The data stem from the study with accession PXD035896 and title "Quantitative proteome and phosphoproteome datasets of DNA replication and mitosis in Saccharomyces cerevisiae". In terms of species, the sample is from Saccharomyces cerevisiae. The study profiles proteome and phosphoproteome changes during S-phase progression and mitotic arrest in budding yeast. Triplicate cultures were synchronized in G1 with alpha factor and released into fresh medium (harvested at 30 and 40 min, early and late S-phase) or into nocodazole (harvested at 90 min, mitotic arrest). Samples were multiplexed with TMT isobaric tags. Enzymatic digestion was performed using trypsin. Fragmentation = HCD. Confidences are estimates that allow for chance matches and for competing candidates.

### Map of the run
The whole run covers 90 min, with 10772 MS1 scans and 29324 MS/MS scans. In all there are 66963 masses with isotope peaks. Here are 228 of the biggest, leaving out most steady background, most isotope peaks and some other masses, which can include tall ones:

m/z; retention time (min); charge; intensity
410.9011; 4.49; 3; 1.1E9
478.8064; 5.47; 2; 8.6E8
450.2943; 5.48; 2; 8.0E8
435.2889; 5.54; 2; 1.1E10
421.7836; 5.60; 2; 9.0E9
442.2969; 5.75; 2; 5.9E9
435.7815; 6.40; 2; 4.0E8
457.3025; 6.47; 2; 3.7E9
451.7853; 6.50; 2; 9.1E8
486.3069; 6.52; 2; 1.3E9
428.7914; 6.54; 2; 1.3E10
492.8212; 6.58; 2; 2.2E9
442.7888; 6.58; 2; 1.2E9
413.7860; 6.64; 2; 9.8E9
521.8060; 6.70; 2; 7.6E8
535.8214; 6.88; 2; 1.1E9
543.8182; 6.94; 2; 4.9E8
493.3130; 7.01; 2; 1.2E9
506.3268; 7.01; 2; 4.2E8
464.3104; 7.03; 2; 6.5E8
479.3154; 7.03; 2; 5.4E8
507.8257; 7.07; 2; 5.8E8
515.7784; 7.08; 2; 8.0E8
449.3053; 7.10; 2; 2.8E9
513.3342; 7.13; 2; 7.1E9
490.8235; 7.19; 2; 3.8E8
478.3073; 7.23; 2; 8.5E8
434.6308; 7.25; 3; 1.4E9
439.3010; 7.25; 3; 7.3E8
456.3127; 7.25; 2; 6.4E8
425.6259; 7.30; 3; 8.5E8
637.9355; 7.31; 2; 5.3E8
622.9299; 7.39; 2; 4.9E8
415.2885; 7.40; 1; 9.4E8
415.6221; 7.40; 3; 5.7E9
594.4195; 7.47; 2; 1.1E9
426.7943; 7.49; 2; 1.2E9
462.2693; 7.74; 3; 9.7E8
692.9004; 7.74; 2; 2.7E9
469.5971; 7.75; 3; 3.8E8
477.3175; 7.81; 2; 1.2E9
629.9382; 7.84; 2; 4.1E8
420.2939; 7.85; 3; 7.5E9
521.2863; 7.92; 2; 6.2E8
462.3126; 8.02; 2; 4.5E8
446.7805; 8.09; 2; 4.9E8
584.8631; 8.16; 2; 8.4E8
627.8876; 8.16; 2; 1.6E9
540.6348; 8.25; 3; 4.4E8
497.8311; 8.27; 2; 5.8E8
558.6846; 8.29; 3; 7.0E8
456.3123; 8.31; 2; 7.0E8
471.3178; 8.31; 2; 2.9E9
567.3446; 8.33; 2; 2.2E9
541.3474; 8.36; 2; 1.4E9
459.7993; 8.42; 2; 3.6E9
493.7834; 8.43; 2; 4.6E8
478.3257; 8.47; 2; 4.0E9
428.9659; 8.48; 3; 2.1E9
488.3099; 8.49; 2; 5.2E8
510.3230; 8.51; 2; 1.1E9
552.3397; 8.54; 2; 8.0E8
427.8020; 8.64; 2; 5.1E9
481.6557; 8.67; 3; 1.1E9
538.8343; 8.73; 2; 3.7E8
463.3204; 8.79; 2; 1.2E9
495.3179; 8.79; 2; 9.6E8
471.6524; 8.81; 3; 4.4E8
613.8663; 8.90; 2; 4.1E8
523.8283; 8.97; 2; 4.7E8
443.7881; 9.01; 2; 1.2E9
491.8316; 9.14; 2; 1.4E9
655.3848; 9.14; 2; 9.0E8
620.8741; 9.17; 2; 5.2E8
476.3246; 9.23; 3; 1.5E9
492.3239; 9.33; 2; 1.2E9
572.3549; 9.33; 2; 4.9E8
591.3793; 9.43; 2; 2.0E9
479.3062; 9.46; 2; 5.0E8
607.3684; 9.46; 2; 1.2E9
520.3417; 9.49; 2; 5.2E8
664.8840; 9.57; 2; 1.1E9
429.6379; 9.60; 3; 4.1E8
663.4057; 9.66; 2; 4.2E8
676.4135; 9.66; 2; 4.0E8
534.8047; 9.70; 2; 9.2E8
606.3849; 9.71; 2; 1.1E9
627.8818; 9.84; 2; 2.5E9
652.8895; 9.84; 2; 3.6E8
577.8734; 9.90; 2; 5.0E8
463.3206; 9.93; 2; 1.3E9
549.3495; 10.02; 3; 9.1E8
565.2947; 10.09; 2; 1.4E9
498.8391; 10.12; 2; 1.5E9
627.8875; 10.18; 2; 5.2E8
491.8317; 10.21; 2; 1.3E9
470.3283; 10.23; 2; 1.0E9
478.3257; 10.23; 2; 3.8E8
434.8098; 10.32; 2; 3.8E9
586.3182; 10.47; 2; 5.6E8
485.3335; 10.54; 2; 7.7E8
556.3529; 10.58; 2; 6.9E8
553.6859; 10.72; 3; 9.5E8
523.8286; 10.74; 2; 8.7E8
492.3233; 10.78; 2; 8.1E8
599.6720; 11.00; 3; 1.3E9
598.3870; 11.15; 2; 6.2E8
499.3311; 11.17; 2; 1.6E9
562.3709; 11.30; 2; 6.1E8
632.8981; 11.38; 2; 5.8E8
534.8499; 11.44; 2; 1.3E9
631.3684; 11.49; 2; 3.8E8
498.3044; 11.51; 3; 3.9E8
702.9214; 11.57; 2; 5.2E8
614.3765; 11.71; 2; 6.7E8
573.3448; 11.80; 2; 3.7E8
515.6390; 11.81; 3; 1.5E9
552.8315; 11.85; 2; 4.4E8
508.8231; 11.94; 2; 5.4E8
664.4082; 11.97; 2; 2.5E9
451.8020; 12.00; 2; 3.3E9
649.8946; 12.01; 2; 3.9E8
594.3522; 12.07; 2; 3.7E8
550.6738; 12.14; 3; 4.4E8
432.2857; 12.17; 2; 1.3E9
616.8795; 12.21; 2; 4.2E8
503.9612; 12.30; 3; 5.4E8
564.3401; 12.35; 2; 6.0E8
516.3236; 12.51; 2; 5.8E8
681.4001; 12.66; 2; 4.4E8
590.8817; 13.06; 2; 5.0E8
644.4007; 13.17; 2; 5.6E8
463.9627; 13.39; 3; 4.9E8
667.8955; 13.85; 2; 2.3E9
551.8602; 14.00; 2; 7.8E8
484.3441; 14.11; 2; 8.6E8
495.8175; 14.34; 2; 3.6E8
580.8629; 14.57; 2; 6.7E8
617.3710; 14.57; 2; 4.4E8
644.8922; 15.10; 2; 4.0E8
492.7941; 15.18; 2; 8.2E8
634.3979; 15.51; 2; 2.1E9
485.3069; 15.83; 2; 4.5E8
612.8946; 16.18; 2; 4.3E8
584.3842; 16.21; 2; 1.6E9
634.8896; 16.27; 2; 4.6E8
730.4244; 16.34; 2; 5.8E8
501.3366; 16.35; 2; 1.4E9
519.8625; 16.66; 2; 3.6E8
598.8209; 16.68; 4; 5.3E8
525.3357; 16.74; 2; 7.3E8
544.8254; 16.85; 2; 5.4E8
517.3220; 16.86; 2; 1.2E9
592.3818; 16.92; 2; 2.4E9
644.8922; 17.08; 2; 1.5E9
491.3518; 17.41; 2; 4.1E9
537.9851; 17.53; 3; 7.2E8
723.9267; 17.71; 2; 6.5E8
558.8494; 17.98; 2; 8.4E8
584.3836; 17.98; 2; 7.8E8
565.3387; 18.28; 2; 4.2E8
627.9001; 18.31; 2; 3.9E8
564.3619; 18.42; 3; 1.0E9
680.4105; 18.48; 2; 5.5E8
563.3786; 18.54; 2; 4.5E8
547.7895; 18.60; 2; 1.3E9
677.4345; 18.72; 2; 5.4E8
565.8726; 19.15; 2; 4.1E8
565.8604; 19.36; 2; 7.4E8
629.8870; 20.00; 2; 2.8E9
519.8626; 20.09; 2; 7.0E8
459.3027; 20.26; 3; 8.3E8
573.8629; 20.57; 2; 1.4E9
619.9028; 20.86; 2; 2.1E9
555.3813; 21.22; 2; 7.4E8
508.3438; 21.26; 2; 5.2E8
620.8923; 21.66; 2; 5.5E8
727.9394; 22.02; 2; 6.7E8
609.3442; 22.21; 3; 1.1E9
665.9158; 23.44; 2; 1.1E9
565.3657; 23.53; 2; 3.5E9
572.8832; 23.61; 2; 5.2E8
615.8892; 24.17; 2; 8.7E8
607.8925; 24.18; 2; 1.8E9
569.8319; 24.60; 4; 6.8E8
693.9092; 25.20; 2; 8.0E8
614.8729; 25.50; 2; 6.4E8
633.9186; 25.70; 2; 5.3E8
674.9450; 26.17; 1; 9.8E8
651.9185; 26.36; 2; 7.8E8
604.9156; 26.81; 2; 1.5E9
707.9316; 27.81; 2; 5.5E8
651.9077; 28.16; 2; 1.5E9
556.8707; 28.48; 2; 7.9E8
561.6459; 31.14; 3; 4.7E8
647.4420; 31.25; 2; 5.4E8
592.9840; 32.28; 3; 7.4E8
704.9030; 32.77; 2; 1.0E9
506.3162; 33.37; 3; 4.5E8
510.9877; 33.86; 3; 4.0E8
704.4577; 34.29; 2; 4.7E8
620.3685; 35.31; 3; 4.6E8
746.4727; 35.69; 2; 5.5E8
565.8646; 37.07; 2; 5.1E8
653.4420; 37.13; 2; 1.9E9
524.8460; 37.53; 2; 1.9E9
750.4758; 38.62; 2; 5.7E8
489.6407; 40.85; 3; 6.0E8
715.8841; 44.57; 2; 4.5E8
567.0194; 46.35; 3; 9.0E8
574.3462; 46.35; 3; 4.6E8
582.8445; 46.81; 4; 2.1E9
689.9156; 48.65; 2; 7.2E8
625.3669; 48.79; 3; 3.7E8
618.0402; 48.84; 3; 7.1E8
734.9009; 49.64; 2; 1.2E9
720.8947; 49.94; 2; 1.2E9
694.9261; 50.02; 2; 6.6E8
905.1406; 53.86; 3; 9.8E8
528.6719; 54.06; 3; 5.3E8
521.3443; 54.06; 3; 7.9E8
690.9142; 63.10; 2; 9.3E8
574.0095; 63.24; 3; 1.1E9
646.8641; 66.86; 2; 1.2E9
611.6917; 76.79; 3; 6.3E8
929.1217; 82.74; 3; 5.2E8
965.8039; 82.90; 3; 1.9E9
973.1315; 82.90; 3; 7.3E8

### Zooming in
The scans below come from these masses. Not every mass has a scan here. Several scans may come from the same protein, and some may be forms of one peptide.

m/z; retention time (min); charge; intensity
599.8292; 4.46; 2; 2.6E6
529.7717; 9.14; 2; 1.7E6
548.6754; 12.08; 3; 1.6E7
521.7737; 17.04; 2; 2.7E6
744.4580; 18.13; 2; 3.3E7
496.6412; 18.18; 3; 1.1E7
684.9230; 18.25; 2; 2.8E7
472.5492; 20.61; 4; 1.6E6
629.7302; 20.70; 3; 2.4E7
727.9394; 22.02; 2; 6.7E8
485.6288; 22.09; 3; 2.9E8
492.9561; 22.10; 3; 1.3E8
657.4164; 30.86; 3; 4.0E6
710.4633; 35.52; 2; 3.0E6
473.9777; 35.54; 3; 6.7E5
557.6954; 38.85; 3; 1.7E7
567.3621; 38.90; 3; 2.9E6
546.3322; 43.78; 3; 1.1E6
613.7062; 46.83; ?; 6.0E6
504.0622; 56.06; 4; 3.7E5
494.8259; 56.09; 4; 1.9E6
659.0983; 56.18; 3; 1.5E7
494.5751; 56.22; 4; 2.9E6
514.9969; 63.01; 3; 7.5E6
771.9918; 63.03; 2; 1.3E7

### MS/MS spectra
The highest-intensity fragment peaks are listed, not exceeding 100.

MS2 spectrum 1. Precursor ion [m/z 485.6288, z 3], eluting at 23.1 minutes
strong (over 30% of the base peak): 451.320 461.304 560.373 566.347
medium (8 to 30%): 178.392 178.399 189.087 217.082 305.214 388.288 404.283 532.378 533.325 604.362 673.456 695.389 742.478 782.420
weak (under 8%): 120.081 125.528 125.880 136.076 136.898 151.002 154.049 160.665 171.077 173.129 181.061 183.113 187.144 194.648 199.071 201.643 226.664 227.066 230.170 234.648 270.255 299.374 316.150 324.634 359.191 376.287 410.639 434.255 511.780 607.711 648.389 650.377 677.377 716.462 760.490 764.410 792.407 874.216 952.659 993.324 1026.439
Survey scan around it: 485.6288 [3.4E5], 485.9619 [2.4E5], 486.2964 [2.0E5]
Top hit: [TMTpro]-VGVLSEDK[TMTpro]
Confidence: very strong
Could also be: none found
Interpreted peaks: internal-SE-CO (189.087), internal-SE-H2O (199.071), internal-SE (217.082), cleaved tag (305.214), a1 (376.287), b1 (404.283), y1 (451.320), b2 (461.304), a3 (532.378), b3 (560.373), y2 (566.347), b4 (673.456), y3-H2O (677.377), y3 (695.389), b5-H2O (742.478), b5 (760.490), y4-H2O (764.410), y4 (782.420)

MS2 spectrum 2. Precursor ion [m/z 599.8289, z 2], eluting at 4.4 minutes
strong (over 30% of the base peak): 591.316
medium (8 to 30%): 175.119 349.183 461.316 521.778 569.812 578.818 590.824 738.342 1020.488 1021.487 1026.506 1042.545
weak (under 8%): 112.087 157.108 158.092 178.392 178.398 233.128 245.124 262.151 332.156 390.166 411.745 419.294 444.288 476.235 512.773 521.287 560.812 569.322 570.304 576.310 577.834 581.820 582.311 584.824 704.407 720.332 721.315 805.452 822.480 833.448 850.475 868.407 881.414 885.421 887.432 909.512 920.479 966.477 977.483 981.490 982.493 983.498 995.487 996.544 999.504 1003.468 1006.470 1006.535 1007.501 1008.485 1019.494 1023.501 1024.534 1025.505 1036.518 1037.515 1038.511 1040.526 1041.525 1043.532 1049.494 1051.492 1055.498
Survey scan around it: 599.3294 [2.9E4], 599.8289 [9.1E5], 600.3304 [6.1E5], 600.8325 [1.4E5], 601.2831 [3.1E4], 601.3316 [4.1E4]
Top hit: [TMTpro]-RPYESSR
Confidence: strong
Could also be: none found
Interpreted peaks: immonium R-NH3 (112.087), y1-H2O (157.108), y1-NH3 (158.092), y1 (175.119), y2-NH3 (245.124), y2 (262.151), y3-NH3 (332.156), y3 (349.183), internal-PYE (390.166), b1 (461.316), b6 2+ (512.773), precursor-H2O 2+ (590.824), precursor-NH3 2+ (591.316), b3-NH3 (704.407), y6-H2O (720.332), y6-NH3 (721.315), y6 (738.342), a4 (822.480), b4-NH3 (833.448), b4 (850.475), b5-NH3 (920.479), a6 (996.544), b6-H2O (1006.535), b6 (1024.534)

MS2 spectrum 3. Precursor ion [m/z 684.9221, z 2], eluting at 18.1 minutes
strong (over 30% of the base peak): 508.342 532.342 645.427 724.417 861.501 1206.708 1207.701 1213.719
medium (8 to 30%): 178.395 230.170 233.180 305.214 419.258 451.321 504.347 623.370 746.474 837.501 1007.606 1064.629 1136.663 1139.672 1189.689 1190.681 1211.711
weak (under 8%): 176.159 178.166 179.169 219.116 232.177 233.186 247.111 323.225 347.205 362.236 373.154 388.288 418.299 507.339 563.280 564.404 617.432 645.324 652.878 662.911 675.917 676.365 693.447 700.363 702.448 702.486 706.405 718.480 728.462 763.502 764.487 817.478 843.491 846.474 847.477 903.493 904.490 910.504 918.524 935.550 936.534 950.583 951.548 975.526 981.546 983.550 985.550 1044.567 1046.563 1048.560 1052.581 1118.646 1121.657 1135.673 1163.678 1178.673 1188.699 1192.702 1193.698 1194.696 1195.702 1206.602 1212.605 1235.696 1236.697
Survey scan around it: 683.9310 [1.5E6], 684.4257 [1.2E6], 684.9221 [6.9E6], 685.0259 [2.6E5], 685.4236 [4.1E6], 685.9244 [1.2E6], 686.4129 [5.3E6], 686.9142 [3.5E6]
Top hit: [TMTpro]-GGILTDGK[TMTpro]
Confidence: very strong
Could also be: none found
Interpreted peaks: cleaved tag (305.214), b1 (362.236), b2 (419.258), y1 (451.321), a3 (504.347), y2 (508.342), b3 (532.342), a4 (617.432), y3 (623.370), b4 (645.427), precursor-H2O 2+ (675.917), y4-H2O (706.405), a5 (718.480), y4 (724.417), b5-H2O (728.462), b5 (746.474), y5 (837.501), b6-H2O (843.491), b6 (861.501), b7 (918.524), y6 (950.583), y7 (1007.606)

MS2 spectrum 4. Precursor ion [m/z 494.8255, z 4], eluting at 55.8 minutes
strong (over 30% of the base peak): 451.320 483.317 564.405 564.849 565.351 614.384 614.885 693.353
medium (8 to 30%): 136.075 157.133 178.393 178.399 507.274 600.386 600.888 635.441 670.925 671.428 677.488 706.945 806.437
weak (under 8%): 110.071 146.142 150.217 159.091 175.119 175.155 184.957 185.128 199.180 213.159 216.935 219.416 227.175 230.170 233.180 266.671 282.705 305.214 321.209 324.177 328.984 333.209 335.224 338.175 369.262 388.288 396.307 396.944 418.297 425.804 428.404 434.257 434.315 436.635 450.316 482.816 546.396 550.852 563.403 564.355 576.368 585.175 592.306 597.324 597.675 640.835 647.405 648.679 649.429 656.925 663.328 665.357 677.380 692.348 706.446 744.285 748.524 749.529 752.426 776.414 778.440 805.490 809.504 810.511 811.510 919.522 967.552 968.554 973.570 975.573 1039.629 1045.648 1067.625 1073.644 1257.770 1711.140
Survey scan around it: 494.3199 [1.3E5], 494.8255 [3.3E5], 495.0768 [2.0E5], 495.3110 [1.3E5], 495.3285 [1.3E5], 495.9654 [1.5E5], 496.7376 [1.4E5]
Top hit: [TMTpro]-K[TMTpro]LDYVLALK[TMTpro] as its M+1 isotope
Confidence: very strong
Could also be: none found
Interpreted peaks: immonium Y (136.075), internal-LA-CO (157.133), internal-LA (185.128), internal-VL (213.159), y2 2+ (282.705), cleaved tag (305.214), b1 2+ (369.262), b2 2+ (425.804), y1 (451.320), b3 2+ (483.317), y2-H2O (546.396), y2 (564.405), b4 2+ (564.849), b4 2+ 13C (565.351), b5 2+ (614.384), b5 2+ 13C (614.885), y3 (635.441), b6 2+ (670.925), b6 2+ 13C (671.428), b7 2+ (706.446), b7 2+ 13C (706.945), y4 (748.524), y4 13C (749.529)

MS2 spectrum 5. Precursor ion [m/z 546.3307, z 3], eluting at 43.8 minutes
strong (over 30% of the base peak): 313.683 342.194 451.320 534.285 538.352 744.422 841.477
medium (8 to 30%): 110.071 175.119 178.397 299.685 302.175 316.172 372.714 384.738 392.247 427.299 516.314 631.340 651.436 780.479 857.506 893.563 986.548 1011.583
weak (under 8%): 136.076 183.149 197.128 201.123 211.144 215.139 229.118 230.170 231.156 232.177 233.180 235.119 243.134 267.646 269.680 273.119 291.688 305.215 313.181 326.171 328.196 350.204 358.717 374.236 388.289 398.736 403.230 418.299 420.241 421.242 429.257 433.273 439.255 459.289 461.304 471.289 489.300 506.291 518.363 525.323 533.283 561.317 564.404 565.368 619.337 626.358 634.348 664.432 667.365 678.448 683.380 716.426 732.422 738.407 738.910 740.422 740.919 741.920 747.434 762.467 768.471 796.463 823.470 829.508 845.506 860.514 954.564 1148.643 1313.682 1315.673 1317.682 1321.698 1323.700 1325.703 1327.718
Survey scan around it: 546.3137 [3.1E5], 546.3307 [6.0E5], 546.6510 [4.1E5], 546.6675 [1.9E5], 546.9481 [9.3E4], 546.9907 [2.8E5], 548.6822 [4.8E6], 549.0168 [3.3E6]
Top hit: [TMTpro]-DNPLLEISK[TMTpro]
Confidence: very strong
Could also be: none found
Interpreted peaks: y2 2+ (269.680), cleaved tag (305.215), a1 (392.247), b1 (420.241), y1 (451.320), a2 (506.291), b2 (534.285), y2 (538.352), b3 (631.340), y3 (651.436), a4 (716.426), b4 (744.422), y4-H2O (762.467), y4 (780.479), a5 (829.508), b5 (857.506), y5 (893.563), b6 (986.548)

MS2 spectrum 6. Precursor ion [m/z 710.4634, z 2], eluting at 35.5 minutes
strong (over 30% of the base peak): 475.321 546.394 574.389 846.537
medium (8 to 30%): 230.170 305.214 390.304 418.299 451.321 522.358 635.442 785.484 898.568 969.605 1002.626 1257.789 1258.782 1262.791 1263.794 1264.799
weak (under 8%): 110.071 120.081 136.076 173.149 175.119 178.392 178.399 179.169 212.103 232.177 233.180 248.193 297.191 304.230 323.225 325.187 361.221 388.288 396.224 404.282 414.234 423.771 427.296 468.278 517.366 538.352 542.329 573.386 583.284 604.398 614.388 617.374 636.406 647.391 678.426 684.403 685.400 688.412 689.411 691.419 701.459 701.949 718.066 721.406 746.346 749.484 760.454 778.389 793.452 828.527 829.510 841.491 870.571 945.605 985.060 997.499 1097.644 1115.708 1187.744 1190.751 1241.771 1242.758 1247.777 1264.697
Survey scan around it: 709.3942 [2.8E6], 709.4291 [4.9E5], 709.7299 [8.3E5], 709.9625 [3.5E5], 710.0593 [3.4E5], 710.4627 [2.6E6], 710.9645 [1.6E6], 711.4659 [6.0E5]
Top hit: [TMTpro]-LGVPNIAK[TMTpro]
Confidence: very strong
Could also be: none found
Interpreted peaks: internal-PN (212.103), cleaved tag (305.214), internal-PNI (325.187), a1 (390.304), internal-PNIA (396.224), b1 (418.299), y5 2+ (423.771), y1 (451.321), b2 (475.321), y2 (522.358), a3 (546.394), b3 (574.389), y3 (635.442), precursor-H2O 2+ (701.459), precursor-NH3 2+ (701.949), y4 (749.484), b5 (785.484), y5-NH3 (829.510), y5 (846.537), a6 (870.571), b6 (898.568), y6 (945.605), b7 (969.605), y7 (1002.626)

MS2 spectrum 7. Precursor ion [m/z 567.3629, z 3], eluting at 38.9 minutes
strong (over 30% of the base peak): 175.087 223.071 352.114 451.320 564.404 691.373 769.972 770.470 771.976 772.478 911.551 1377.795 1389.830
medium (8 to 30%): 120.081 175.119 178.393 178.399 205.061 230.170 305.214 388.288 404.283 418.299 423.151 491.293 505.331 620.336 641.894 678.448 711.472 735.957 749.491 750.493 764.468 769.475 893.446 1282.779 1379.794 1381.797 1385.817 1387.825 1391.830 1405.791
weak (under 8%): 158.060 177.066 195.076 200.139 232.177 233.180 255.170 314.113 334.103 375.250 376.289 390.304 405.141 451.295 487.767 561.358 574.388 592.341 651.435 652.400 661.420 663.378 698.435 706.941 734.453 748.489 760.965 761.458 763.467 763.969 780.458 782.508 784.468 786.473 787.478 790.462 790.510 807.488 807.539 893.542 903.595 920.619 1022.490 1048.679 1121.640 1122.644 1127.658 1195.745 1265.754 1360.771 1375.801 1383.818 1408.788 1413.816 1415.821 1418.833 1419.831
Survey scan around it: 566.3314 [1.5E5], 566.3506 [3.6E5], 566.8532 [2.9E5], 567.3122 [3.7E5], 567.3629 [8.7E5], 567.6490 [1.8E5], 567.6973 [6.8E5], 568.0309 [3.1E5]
Top hit: [TMTpro]-ISFQLSK[TMTpro]IR
Confidence: strong
Could also be: none found
Interpreted peaks: immonium F (120.081), y1 (175.119), cleaved tag (305.214), a1 (390.304), b1 (418.299), b2 (505.331), precursor-H2O 3+ (561.358), y8 2+ (641.894), b3 (652.400), b7-NH3 2+ (698.435), b7 2+ (706.941), b4 (780.458), y4-NH3 (790.510), y4 (807.539), b5 (893.542), y5-NH3 (903.595), y5 (920.619), y6 (1048.679), y7 (1195.745), y8-NH3 (1265.754), y8 (1282.779)

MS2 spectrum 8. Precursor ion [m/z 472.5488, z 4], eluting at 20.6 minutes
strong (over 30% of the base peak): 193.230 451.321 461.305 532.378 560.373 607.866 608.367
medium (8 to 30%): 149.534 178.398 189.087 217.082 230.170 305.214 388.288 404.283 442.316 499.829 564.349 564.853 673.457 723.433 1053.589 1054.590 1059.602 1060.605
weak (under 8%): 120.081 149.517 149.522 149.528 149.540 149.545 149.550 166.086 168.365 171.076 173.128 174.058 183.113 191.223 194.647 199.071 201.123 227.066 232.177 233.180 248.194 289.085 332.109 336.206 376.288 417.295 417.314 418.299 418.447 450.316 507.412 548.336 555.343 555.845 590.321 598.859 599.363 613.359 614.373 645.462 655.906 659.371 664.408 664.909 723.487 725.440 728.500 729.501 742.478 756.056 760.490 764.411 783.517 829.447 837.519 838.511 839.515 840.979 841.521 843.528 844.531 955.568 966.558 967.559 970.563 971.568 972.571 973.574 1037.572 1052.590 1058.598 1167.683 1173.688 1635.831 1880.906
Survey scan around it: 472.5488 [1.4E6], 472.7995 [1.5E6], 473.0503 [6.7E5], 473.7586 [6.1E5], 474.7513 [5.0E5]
Compared with scan 1, this peptide measures about 432.30 Da heavier. Recurring here: that scan's b1, b2, b3, b4, b5 and y1.
Top hit: [TMTpro]-VGVLSEDK[TMTpro]K[TMTpro]
Confidence: very strong
Could also be: none found
Interpreted peaks: internal-LS-CO (173.128), internal-LS-H2O (183.113), internal-SE-CO (189.087), internal-SE-H2O (199.071), internal-LS (201.123), internal-SE (217.082), cleaved tag (305.214), internal-SED (332.109), a1 (376.288), b1 (404.283), y2 2+ (442.316), y1 (451.321), b2 (461.305), y3 2+ (499.829), a3 (532.378), internal-DK[TMTpro] (548.336), y4-H2O 2+ (555.343), b3 (560.373), y4 2+ (564.349), y4 2+ 13C (564.853), y5-H2O 2+ (598.859), y5 2+ (607.866), y5 2+ 13C (608.367), a4 (645.462), y6 2+ (664.408), b4 (673.457), b5-H2O (742.478), b5 (760.490), internal-SEDK[TMTpro] (764.411)

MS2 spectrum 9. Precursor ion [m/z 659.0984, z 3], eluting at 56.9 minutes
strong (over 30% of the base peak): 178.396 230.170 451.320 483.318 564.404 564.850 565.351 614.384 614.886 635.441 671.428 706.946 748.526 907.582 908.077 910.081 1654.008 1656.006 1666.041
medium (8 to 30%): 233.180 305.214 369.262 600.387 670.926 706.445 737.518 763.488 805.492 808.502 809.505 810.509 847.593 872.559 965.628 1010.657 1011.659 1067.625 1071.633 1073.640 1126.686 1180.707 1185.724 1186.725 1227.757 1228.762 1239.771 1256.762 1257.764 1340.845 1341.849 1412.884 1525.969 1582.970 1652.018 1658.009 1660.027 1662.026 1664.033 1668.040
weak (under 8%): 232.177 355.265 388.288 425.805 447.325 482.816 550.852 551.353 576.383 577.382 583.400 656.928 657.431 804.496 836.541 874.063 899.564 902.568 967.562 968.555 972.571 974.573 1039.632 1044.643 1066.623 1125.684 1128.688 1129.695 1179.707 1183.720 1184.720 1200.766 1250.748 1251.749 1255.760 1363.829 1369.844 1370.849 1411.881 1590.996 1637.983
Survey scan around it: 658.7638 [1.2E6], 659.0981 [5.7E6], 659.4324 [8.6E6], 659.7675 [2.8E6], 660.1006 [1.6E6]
Top hit: [TMTpro]-K[TMTpro]LDYVLALK[TMTpro]
Confidence: very strong
Could also be: none found
Interpreted peaks: cleaved tag (305.214), b1 2+ (369.262), b2 2+ (425.805), y1 (451.320), b3 2+ (483.318), y2 (564.404), b4 2+ (564.850), b4 2+ 13C (565.351), b5 2+ (614.384), y3 (635.441), b6 2+ (670.926), b7 2+ (706.445), b1 (737.518), y4 (748.526), y5 (847.593), b3 (965.628), y6 (1010.657), y6 13C (1011.659), y7 (1125.684), b4 (1128.688), b4 13C (1129.695), b5 (1227.757), b5 13C (1228.762), b6 (1340.845), b7 (1411.881)

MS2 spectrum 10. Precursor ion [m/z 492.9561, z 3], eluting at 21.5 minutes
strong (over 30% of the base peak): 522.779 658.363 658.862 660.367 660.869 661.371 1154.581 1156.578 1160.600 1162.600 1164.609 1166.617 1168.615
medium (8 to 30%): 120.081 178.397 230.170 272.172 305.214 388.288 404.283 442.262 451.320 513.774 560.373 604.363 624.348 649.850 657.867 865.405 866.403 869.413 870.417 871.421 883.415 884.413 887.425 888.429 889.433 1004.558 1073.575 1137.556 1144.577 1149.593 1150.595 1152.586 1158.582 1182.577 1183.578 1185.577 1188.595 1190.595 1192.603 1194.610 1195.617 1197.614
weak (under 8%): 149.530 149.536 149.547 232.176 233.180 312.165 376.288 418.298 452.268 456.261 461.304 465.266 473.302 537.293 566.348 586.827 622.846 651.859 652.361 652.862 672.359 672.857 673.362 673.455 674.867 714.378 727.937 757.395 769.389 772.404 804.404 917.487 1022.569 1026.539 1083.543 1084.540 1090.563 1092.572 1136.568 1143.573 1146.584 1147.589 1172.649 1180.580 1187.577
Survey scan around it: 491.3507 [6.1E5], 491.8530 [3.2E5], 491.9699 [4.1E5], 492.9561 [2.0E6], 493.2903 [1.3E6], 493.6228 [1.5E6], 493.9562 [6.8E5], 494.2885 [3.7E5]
Top hit: [TMTpro]-VGVLSEDK[TMTpro] plus a sodium ion in place of a proton (+21.982 Da), site not determined
Confidence: weak
Could also be: none found
Interpreted peaks: cleaved tag (305.214), a1 (376.288), b1 (404.283), y1 (451.320), b2 (461.304), y7 2+ (537.293), b3 (560.373), y2 (566.348), b4 (673.455), y4 (804.404), y5 (917.487), b7 (1026.539), y7 (1073.575)

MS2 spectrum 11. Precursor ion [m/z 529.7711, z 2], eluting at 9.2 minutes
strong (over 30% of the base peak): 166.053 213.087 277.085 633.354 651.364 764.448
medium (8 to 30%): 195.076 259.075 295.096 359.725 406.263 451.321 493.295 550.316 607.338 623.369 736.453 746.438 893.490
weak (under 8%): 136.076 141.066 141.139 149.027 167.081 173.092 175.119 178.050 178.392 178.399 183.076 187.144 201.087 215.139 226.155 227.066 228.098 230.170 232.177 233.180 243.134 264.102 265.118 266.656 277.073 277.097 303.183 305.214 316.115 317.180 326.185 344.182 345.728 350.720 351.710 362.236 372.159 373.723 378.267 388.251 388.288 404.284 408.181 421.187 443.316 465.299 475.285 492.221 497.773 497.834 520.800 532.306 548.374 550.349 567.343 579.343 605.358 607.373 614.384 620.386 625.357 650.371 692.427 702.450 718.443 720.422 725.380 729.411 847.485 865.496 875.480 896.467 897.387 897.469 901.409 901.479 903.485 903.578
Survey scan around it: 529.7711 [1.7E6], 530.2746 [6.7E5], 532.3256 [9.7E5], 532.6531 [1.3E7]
Top hit: [TMTpro]-TSGTLEM[Oxidation]
Confidence: very strong
Could also be: none found
Interpreted peaks: y1 (166.053), internal-TL-CO (187.144), internal-TL (215.139), internal-LE (243.134), y2-H2O (277.085), y2 (295.096), cleaved tag (305.214), y3-CH4SO (344.182), a1 (378.267), b1 (406.263), y3 (408.181), a2 (465.299), b2-H2O (475.285), b2 (493.295), precursor-CH4SO 2+ (497.773), b3-H2O (532.306), b3 (550.316), a4 (623.369), b4-H2O (633.354), b4 (651.364), a5 (736.453), b5-H2O (746.438), b5 (764.448), a6 (865.496), b6-H2O (875.480), b6 (893.490)

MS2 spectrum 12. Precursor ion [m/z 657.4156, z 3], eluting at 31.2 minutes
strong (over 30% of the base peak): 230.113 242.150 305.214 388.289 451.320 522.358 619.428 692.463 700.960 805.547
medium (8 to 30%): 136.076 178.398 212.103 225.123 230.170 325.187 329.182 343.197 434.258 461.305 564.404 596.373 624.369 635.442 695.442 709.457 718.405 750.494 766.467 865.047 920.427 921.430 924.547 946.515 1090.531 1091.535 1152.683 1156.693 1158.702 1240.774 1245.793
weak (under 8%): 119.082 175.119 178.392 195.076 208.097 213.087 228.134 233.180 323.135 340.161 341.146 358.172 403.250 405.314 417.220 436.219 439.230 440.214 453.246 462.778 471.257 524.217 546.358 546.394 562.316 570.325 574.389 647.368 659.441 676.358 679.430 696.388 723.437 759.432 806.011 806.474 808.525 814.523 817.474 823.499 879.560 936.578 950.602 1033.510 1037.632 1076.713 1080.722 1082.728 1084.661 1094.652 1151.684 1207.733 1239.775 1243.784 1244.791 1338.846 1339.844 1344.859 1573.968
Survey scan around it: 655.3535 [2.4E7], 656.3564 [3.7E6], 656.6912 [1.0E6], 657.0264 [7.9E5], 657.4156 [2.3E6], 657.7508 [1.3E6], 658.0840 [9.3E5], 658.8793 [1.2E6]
Top hit: LQTQVYK[TMTpro]LGLAK[TMTpro]
Confidence: very strong
Could also be: none found
Interpreted peaks: immonium Y (136.076), internal-QT-H2O (212.103), b2-NH3 (225.123), internal-QV (228.134), internal-QT (230.113), b2 (242.150), cleaved tag (305.214), b3-H2O (325.187), internal-TQV (329.182), internal-QTQ-H2O (340.161), b3 (343.197), internal-QTQ (358.172), y1 (451.320), b4-H2O (453.246), b4 (471.257), y2 (522.358), internal-K[TMTpro]L (546.394), b5 (570.325), internal-YK[TMTpro] (596.373), y6 2+ (619.428), y3 (635.442), y4 (692.463), internal-VYK[TMTpro] (695.442), y7 2+ (700.960), internal-YK[TMTpro]L (709.457), y8 2+ (750.494), y5 (805.547), y9-NH3 2+ (806.011), internal-VYK[TMTpro]L (808.525), y9 2+ (814.523), internal-QVYK[TMTpro] (823.499), y10 2+ (865.047)

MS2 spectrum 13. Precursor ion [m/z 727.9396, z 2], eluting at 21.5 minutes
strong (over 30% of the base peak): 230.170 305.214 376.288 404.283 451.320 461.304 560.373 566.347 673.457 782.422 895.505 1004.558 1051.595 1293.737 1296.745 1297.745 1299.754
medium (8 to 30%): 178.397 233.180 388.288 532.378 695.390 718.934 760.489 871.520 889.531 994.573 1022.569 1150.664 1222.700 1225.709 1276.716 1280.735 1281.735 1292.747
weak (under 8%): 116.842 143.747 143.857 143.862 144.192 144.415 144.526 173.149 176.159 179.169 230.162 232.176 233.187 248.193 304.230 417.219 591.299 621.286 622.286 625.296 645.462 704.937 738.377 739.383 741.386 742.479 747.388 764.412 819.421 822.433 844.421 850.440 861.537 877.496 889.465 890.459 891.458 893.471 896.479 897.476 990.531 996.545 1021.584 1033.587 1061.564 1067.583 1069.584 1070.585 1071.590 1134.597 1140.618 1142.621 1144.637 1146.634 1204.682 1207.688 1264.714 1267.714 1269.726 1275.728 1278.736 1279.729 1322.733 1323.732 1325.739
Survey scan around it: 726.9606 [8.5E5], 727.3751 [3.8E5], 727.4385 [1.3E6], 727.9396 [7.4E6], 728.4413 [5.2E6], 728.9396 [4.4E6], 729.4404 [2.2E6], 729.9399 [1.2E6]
Same neutral mass as scan 1, in a different charge state, but 2 min earlier. The peaks in common include that scan's b2, b3, b4, b5, y1, y2, y3 and y4.
Top hit: [TMTpro]-VGVLSEDK[TMTpro]
Confidence: very strong
Could also be: none found
Interpreted peaks: cleaved tag (305.214), a1 (376.288), b1 (404.283), y1 (451.320), b2 (461.304), a3 (532.378), b3 (560.373), y2 (566.347), a4 (645.462), b4 (673.457), y3 (695.390), precursor-H2O 2+ (718.934), b5-H2O (742.479), b5 (760.489), y4-H2O (764.412), y4 (782.422), a6 (861.537), b6-H2O (871.520), y5-H2O (877.496), b6 (889.531), y5 (895.505), y6 (994.573), b7 (1004.558), y7-H2O (1033.587), y7 (1051.595)

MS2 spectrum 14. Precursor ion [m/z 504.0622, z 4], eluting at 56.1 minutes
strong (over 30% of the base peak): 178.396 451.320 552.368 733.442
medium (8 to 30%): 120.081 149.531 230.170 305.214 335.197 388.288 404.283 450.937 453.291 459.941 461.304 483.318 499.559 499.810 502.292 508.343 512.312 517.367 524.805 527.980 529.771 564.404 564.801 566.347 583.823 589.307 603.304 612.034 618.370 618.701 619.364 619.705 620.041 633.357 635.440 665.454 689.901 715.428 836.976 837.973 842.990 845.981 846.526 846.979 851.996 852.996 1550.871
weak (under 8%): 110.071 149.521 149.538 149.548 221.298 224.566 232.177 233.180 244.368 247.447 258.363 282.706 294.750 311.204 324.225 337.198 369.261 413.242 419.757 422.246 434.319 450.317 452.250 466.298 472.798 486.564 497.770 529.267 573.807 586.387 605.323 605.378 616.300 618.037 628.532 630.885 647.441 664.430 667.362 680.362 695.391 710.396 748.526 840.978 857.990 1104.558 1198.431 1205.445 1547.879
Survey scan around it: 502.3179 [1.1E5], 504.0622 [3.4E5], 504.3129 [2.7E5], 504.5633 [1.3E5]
Relative to scan 9, the neutral mass is about 37.95 Da heavier. Shared peaks include scan 9's b1 2+, y1, y2, y3 and y4. Shifted by that mass, divided by the ion's charge: that scan's b3 2+ to 502.292, b4 2+ to 583.823, b5 2+ to 633.357, b6 2+ to 689.901.
Top hit: [TMTpro]-K[TMTpro]LDYVLALK[TMTpro] + a calcium ion in place of two protons (+37.947 Da) (site open)
Confidence: strong
Could also be: none found
Interpreted peaks: y2 2+ (282.706), cleaved tag (305.214), b1 2+ (369.261), y1 (451.320), precursor-H2O 4+ (499.559), precursor-NH3 4+ (499.810), b3 2+ (502.292), y2 (564.404), y7-NH3 2+ (573.807), b4 2+ (583.823), b5 2+ (633.357), y3 (635.440), b6 2+ (689.901), y4 (748.526)

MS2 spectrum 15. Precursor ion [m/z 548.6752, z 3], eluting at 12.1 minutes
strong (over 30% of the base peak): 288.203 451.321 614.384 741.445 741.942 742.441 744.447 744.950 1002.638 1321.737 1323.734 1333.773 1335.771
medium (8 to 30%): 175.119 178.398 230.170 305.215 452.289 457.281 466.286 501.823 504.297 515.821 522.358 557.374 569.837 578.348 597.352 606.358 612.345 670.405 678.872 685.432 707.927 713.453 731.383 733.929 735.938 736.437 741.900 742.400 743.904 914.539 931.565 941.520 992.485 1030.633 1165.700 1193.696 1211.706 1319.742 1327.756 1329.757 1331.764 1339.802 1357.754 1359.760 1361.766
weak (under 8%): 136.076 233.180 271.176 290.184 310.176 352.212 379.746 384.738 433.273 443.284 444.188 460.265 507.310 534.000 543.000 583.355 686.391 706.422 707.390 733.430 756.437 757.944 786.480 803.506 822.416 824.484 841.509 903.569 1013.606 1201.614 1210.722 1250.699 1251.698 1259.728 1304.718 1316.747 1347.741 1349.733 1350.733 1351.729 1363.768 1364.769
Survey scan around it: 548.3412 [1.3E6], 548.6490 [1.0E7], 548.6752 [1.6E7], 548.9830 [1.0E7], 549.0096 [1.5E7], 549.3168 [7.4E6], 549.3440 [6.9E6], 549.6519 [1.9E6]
Top hit: [TMTpro]-RLQTQVYK[TMTpro]
Confidence: strong
Could also be: none found
Interpreted peaks: immonium Y (136.076), cleaved tag (305.215), y1 (451.321), b5-H2O 2+ (457.281), b5 2+ (466.286), b6-NH3 2+ (507.310), b6 2+ (515.821), precursor-NH3 3+ (543.000), b2-NH3 (557.374), y7-H2O 2+ (583.355), b7 2+ (597.352), y2 (614.384), b3-NH3 (685.432), y3 (713.453), b4-NH3 (786.480), b4 (803.506), y4-NH3 (824.484), y4 (841.509), a5 (903.569), b5-NH3 (914.539), b5 (931.565), a6 (1002.638), b6-NH3 (1013.606), b6 (1030.633), y7-H2O (1165.700), b7 (1193.696)

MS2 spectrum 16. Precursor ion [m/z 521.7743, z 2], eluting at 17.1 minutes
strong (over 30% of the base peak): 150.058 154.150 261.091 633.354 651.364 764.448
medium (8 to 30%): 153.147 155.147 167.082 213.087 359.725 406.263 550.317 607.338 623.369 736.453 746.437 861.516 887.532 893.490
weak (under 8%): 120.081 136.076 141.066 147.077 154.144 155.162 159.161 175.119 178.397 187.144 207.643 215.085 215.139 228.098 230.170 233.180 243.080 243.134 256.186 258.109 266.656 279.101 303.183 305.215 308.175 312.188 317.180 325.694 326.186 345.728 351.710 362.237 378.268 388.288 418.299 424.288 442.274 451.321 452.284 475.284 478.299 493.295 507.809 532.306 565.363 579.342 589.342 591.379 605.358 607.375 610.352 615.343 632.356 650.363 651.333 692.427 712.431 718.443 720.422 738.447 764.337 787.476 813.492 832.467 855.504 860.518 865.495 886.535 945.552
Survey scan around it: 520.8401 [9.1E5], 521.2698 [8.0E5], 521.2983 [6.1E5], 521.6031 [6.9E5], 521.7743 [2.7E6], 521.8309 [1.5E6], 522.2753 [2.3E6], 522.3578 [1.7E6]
Against scan 11, this peptide measures about 15.99 Da lighter. The peaks in common include that scan's b1, b2, b3, b4, b5 and b6. Shifted by that mass: that scan's y1 to 150.058, y2 to 279.101.
Top hit: [TMTpro]-TSGTLEM
Confidence: very strong
Could also be: none found
Interpreted peaks: y1 (150.058), internal-TL-CO (187.144), internal-TL (215.139), internal-LE (243.134), y2-H2O (261.091), y2 (279.101), cleaved tag (305.215), a1 (378.268), b1 (406.263), b2-H2O (475.284), b2 (493.295), b3-H2O (532.306), b3 (550.317), a4 (623.369), b4-H2O (633.354), b4 (651.364), a5 (736.453), b5-H2O (746.437), b5 (764.448), a6 (865.495), b6 (893.490)

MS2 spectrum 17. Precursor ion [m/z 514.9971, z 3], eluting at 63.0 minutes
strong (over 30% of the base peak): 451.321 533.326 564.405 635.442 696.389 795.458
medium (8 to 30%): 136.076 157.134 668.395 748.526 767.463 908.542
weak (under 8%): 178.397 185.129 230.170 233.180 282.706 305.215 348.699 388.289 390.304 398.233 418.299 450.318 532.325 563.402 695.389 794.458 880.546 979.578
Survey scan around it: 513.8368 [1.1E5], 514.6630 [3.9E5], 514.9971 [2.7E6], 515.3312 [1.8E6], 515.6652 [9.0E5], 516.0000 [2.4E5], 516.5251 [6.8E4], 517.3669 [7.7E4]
Relative to scan 9, the neutral mass is about 432.30 Da lighter. Shared peaks include scan 9's y1, y2, y3 and y4. Shifted by that mass: scan 9's b3 to 533.326 (b2 here), b4 to 696.389 (b3 here), b5 to 795.458 (b4 here), b6 to 908.542 (b5 here), b7 to 979.578 (b6 here).
Top hit: [TMTpro]-LDYVLALK[TMTpro]
Confidence: very strong
Could also be: none found
Interpreted peaks: immonium Y (136.076), internal-LA-CO (157.134), internal-LA (185.129), y2 2+ (282.706), cleaved tag (305.215), a1 (390.304), b1 (418.299), y1 (451.321), b2 (533.326), y2 (564.405), y3 (635.442), a3 (668.395), b3 (696.389), y4 (748.526), a4 (767.463), b4 (795.458), a5 (880.546), b5 (908.542), b6 (979.578)

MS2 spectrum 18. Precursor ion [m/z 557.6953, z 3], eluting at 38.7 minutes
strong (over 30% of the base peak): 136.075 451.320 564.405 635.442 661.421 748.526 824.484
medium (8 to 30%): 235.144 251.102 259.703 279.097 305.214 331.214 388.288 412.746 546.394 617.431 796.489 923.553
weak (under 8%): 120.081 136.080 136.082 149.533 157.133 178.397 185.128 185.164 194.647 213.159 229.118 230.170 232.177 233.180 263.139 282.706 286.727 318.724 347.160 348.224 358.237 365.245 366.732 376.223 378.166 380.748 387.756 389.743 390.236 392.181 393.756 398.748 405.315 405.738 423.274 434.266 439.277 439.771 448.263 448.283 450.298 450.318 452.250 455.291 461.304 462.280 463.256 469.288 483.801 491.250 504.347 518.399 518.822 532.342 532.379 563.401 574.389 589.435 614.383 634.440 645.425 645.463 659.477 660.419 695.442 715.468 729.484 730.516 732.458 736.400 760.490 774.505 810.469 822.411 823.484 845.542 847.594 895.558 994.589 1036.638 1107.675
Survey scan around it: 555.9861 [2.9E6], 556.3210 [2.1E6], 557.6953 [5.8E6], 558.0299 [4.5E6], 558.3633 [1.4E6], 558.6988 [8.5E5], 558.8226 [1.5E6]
Compared with scan 9, the neutral mass is about 304.21 Da lighter. The peaks in common include scan 9's y1, y2, y3, y4 and y5. Shifted by that mass, divided by the ion's charge: scan 9's b3 to 661.421, b3 2+ to 331.214, b4 to 824.484, b4 2+ to 412.746, b5 to 923.553.
Top hit: K[TMTpro]LDYVLALK[TMTpro]
Confidence: strong
Could also be: none found
Interpreted peaks: immonium Y (136.075), internal-LA-CO (157.133), internal-LA (185.128), internal-VL-CO (185.164), internal-VL (213.159), internal-LD (229.118), internal-YV-CO (235.144), internal-DY-CO (251.102), internal-YV (263.139), internal-DY (279.097), y2 2+ (282.706), cleaved tag (305.214), b3 2+ (331.214), internal-YVL (376.223), internal-DYV (378.166), internal-LDY (392.181), a1 (405.315), b4 2+ (412.746), y1 (451.320), b5 2+ (462.280), internal-LDYV (491.250), a2 (518.399), b6 2+ (518.822), b2 (546.394), y2 (564.405), y3-H2O (617.431), y3 (635.442), b3 (661.421), y4-H2O (730.516), y4 (748.526), a4 (796.489), b4 (824.484), y5 (847.594), a5 (895.558), b5 (923.553), b6 (1036.638), b7 (1107.675)

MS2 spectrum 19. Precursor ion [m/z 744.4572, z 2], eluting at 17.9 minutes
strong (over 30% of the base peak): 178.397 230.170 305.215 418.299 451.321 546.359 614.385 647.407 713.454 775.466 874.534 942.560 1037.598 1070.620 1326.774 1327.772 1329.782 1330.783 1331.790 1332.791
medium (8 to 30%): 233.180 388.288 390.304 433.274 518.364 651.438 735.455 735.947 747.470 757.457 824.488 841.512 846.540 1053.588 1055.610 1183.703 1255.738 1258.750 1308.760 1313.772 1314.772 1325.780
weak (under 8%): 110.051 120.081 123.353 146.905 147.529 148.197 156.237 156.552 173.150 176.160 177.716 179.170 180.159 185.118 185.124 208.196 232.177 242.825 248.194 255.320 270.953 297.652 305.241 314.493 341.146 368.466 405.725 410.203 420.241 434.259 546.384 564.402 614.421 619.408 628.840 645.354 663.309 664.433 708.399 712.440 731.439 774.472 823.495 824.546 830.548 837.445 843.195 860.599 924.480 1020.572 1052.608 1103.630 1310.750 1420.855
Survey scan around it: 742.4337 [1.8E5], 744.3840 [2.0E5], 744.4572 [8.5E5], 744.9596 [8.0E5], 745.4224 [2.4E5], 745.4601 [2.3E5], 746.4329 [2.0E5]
Compared with scan 15, the neutral mass is about 156.10 Da lighter. Shared peaks include scan 15's y1, y2, y3 and y4. Shifted by that mass: scan 15's b4 to 647.407 (b3 here), b5 to 775.466 (b4 here), b6 to 874.534 (b5 here), b7 to 1037.598 (b6 here).
Top hit: [TMTpro]-LQTQVYK[TMTpro]
Confidence: very strong
Could also be: none found
Interpreted peaks: cleaved tag (305.215), a1 (390.304), b1 (418.299), y1 (451.321), a2 (518.364), b2 (546.359), y2 (614.385), a3 (619.408), b3 (647.407), y3 (713.454), precursor-H2O 2+ (735.455), precursor-NH3 2+ (735.947), a4 (747.470), b4-H2O (757.457), b4 (775.466), y4-NH3 (824.488), y4 (841.512), a5 (846.540), b5 (874.534), y5 (942.560), b6-NH3 (1020.572), b6 (1037.598), y6-H2O (1052.608), y6-NH3 (1053.588), y6 (1070.620)

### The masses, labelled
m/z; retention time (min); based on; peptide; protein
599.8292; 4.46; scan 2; [TMTpro]-RPYESSR; RPS9B (or a close relative)
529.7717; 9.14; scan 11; [TMTpro]-TSGTLEM[Oxidation]; HSP150
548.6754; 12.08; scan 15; [TMTpro]-RLQTQVYK[TMTpro]; RPS9B (or a close relative)
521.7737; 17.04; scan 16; [TMTpro]-TSGTLEM; HSP150
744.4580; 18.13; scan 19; [TMTpro]-LQTQVYK[TMTpro]; RPS9B (or a close relative)
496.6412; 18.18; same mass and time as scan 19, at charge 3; [TMTpro]-LQTQVYK[TMTpro]; RPS9B (or a close relative)
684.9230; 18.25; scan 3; [TMTpro]-GGILTDGK[TMTpro]; HSP150 (or a close relative)
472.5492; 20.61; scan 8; [TMTpro]-VGVLSEDK[TMTpro]K[TMTpro]; RPS9B (or a close relative)
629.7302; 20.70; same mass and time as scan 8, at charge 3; [TMTpro]-VGVLSEDK[TMTpro]K[TMTpro]; RPS9B (or a close relative)
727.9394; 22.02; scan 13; [TMTpro]-VGVLSEDK[TMTpro]; RPS9B (or a close relative)
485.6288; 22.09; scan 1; [TMTpro]-VGVLSEDK[TMTpro]; RPS9B (or a close relative)
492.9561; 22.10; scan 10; [TMTpro]-VGVLSEDK[TMTpro] and a sodium ion in place of a proton (+21.982 Da), position not fixed by the fragments (only a guess); RPS9B (or a close relative), if the peptide is right
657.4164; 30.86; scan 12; LQTQVYK[TMTpro]LGLAK[TMTpro]; RPS9B (or a close relative)
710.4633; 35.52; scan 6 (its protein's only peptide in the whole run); [TMTpro]-LGVPNIAK[TMTpro]; HAL5 (rests on one peptide)
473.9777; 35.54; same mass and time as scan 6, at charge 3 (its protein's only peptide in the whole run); [TMTpro]-LGVPNIAK[TMTpro]; HAL5 (rests on one peptide)
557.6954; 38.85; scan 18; K[TMTpro]LDYVLALK[TMTpro]; RPS9B (or a close relative)
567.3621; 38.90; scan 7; [TMTpro]-ISFQLSK[TMTpro]IR; RPS9B (or a close relative)
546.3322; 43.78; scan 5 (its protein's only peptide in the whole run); [TMTpro]-DNPLLEISK[TMTpro]; GDS1 (rests on one peptide)
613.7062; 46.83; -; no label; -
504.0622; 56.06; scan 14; [TMTpro]-K[TMTpro]LDYVLALK[TMTpro] with a calcium ion in place of two protons (+37.947 Da); the site is not settled; RPS9B (or a close relative)
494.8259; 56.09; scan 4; [TMTpro]-K[TMTpro]LDYVLALK[TMTpro] as its M+1 isotope; RPS9B (or a close relative)
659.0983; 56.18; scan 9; [TMTpro]-K[TMTpro]LDYVLALK[TMTpro]; RPS9B (or a close relative)
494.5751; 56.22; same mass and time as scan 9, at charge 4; [TMTpro]-K[TMTpro]LDYVLALK[TMTpro]; RPS9B (or a close relative)
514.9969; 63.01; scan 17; [TMTpro]-LDYVLALK[TMTpro]; RPS9B (or a close relative)
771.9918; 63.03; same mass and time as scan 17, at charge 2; [TMTpro]-LDYVLALK[TMTpro]; RPS9B (or a close relative)

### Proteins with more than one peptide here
- Scans 1, 2, 4, 7, 8, 9, 12, 13, 14, 15, 17, 18 and 19: 9 peptides of Small ribosomal subunit protein uS4B (RPS9B, P05755). These scans cover residues 17-23, 45-53, 83-100 and 108-120 of its 195 residues. Each could also come from a close relative. Scan 10 may belong here too.
- Scans 3, 11 and 16: 2 peptides of Cell wall mannoprotein HSP150 (HSP150, P32478). These scans cover residues 318-324 and 328-335 of its 413 residues. 1 of the peptides could also come from a close relative.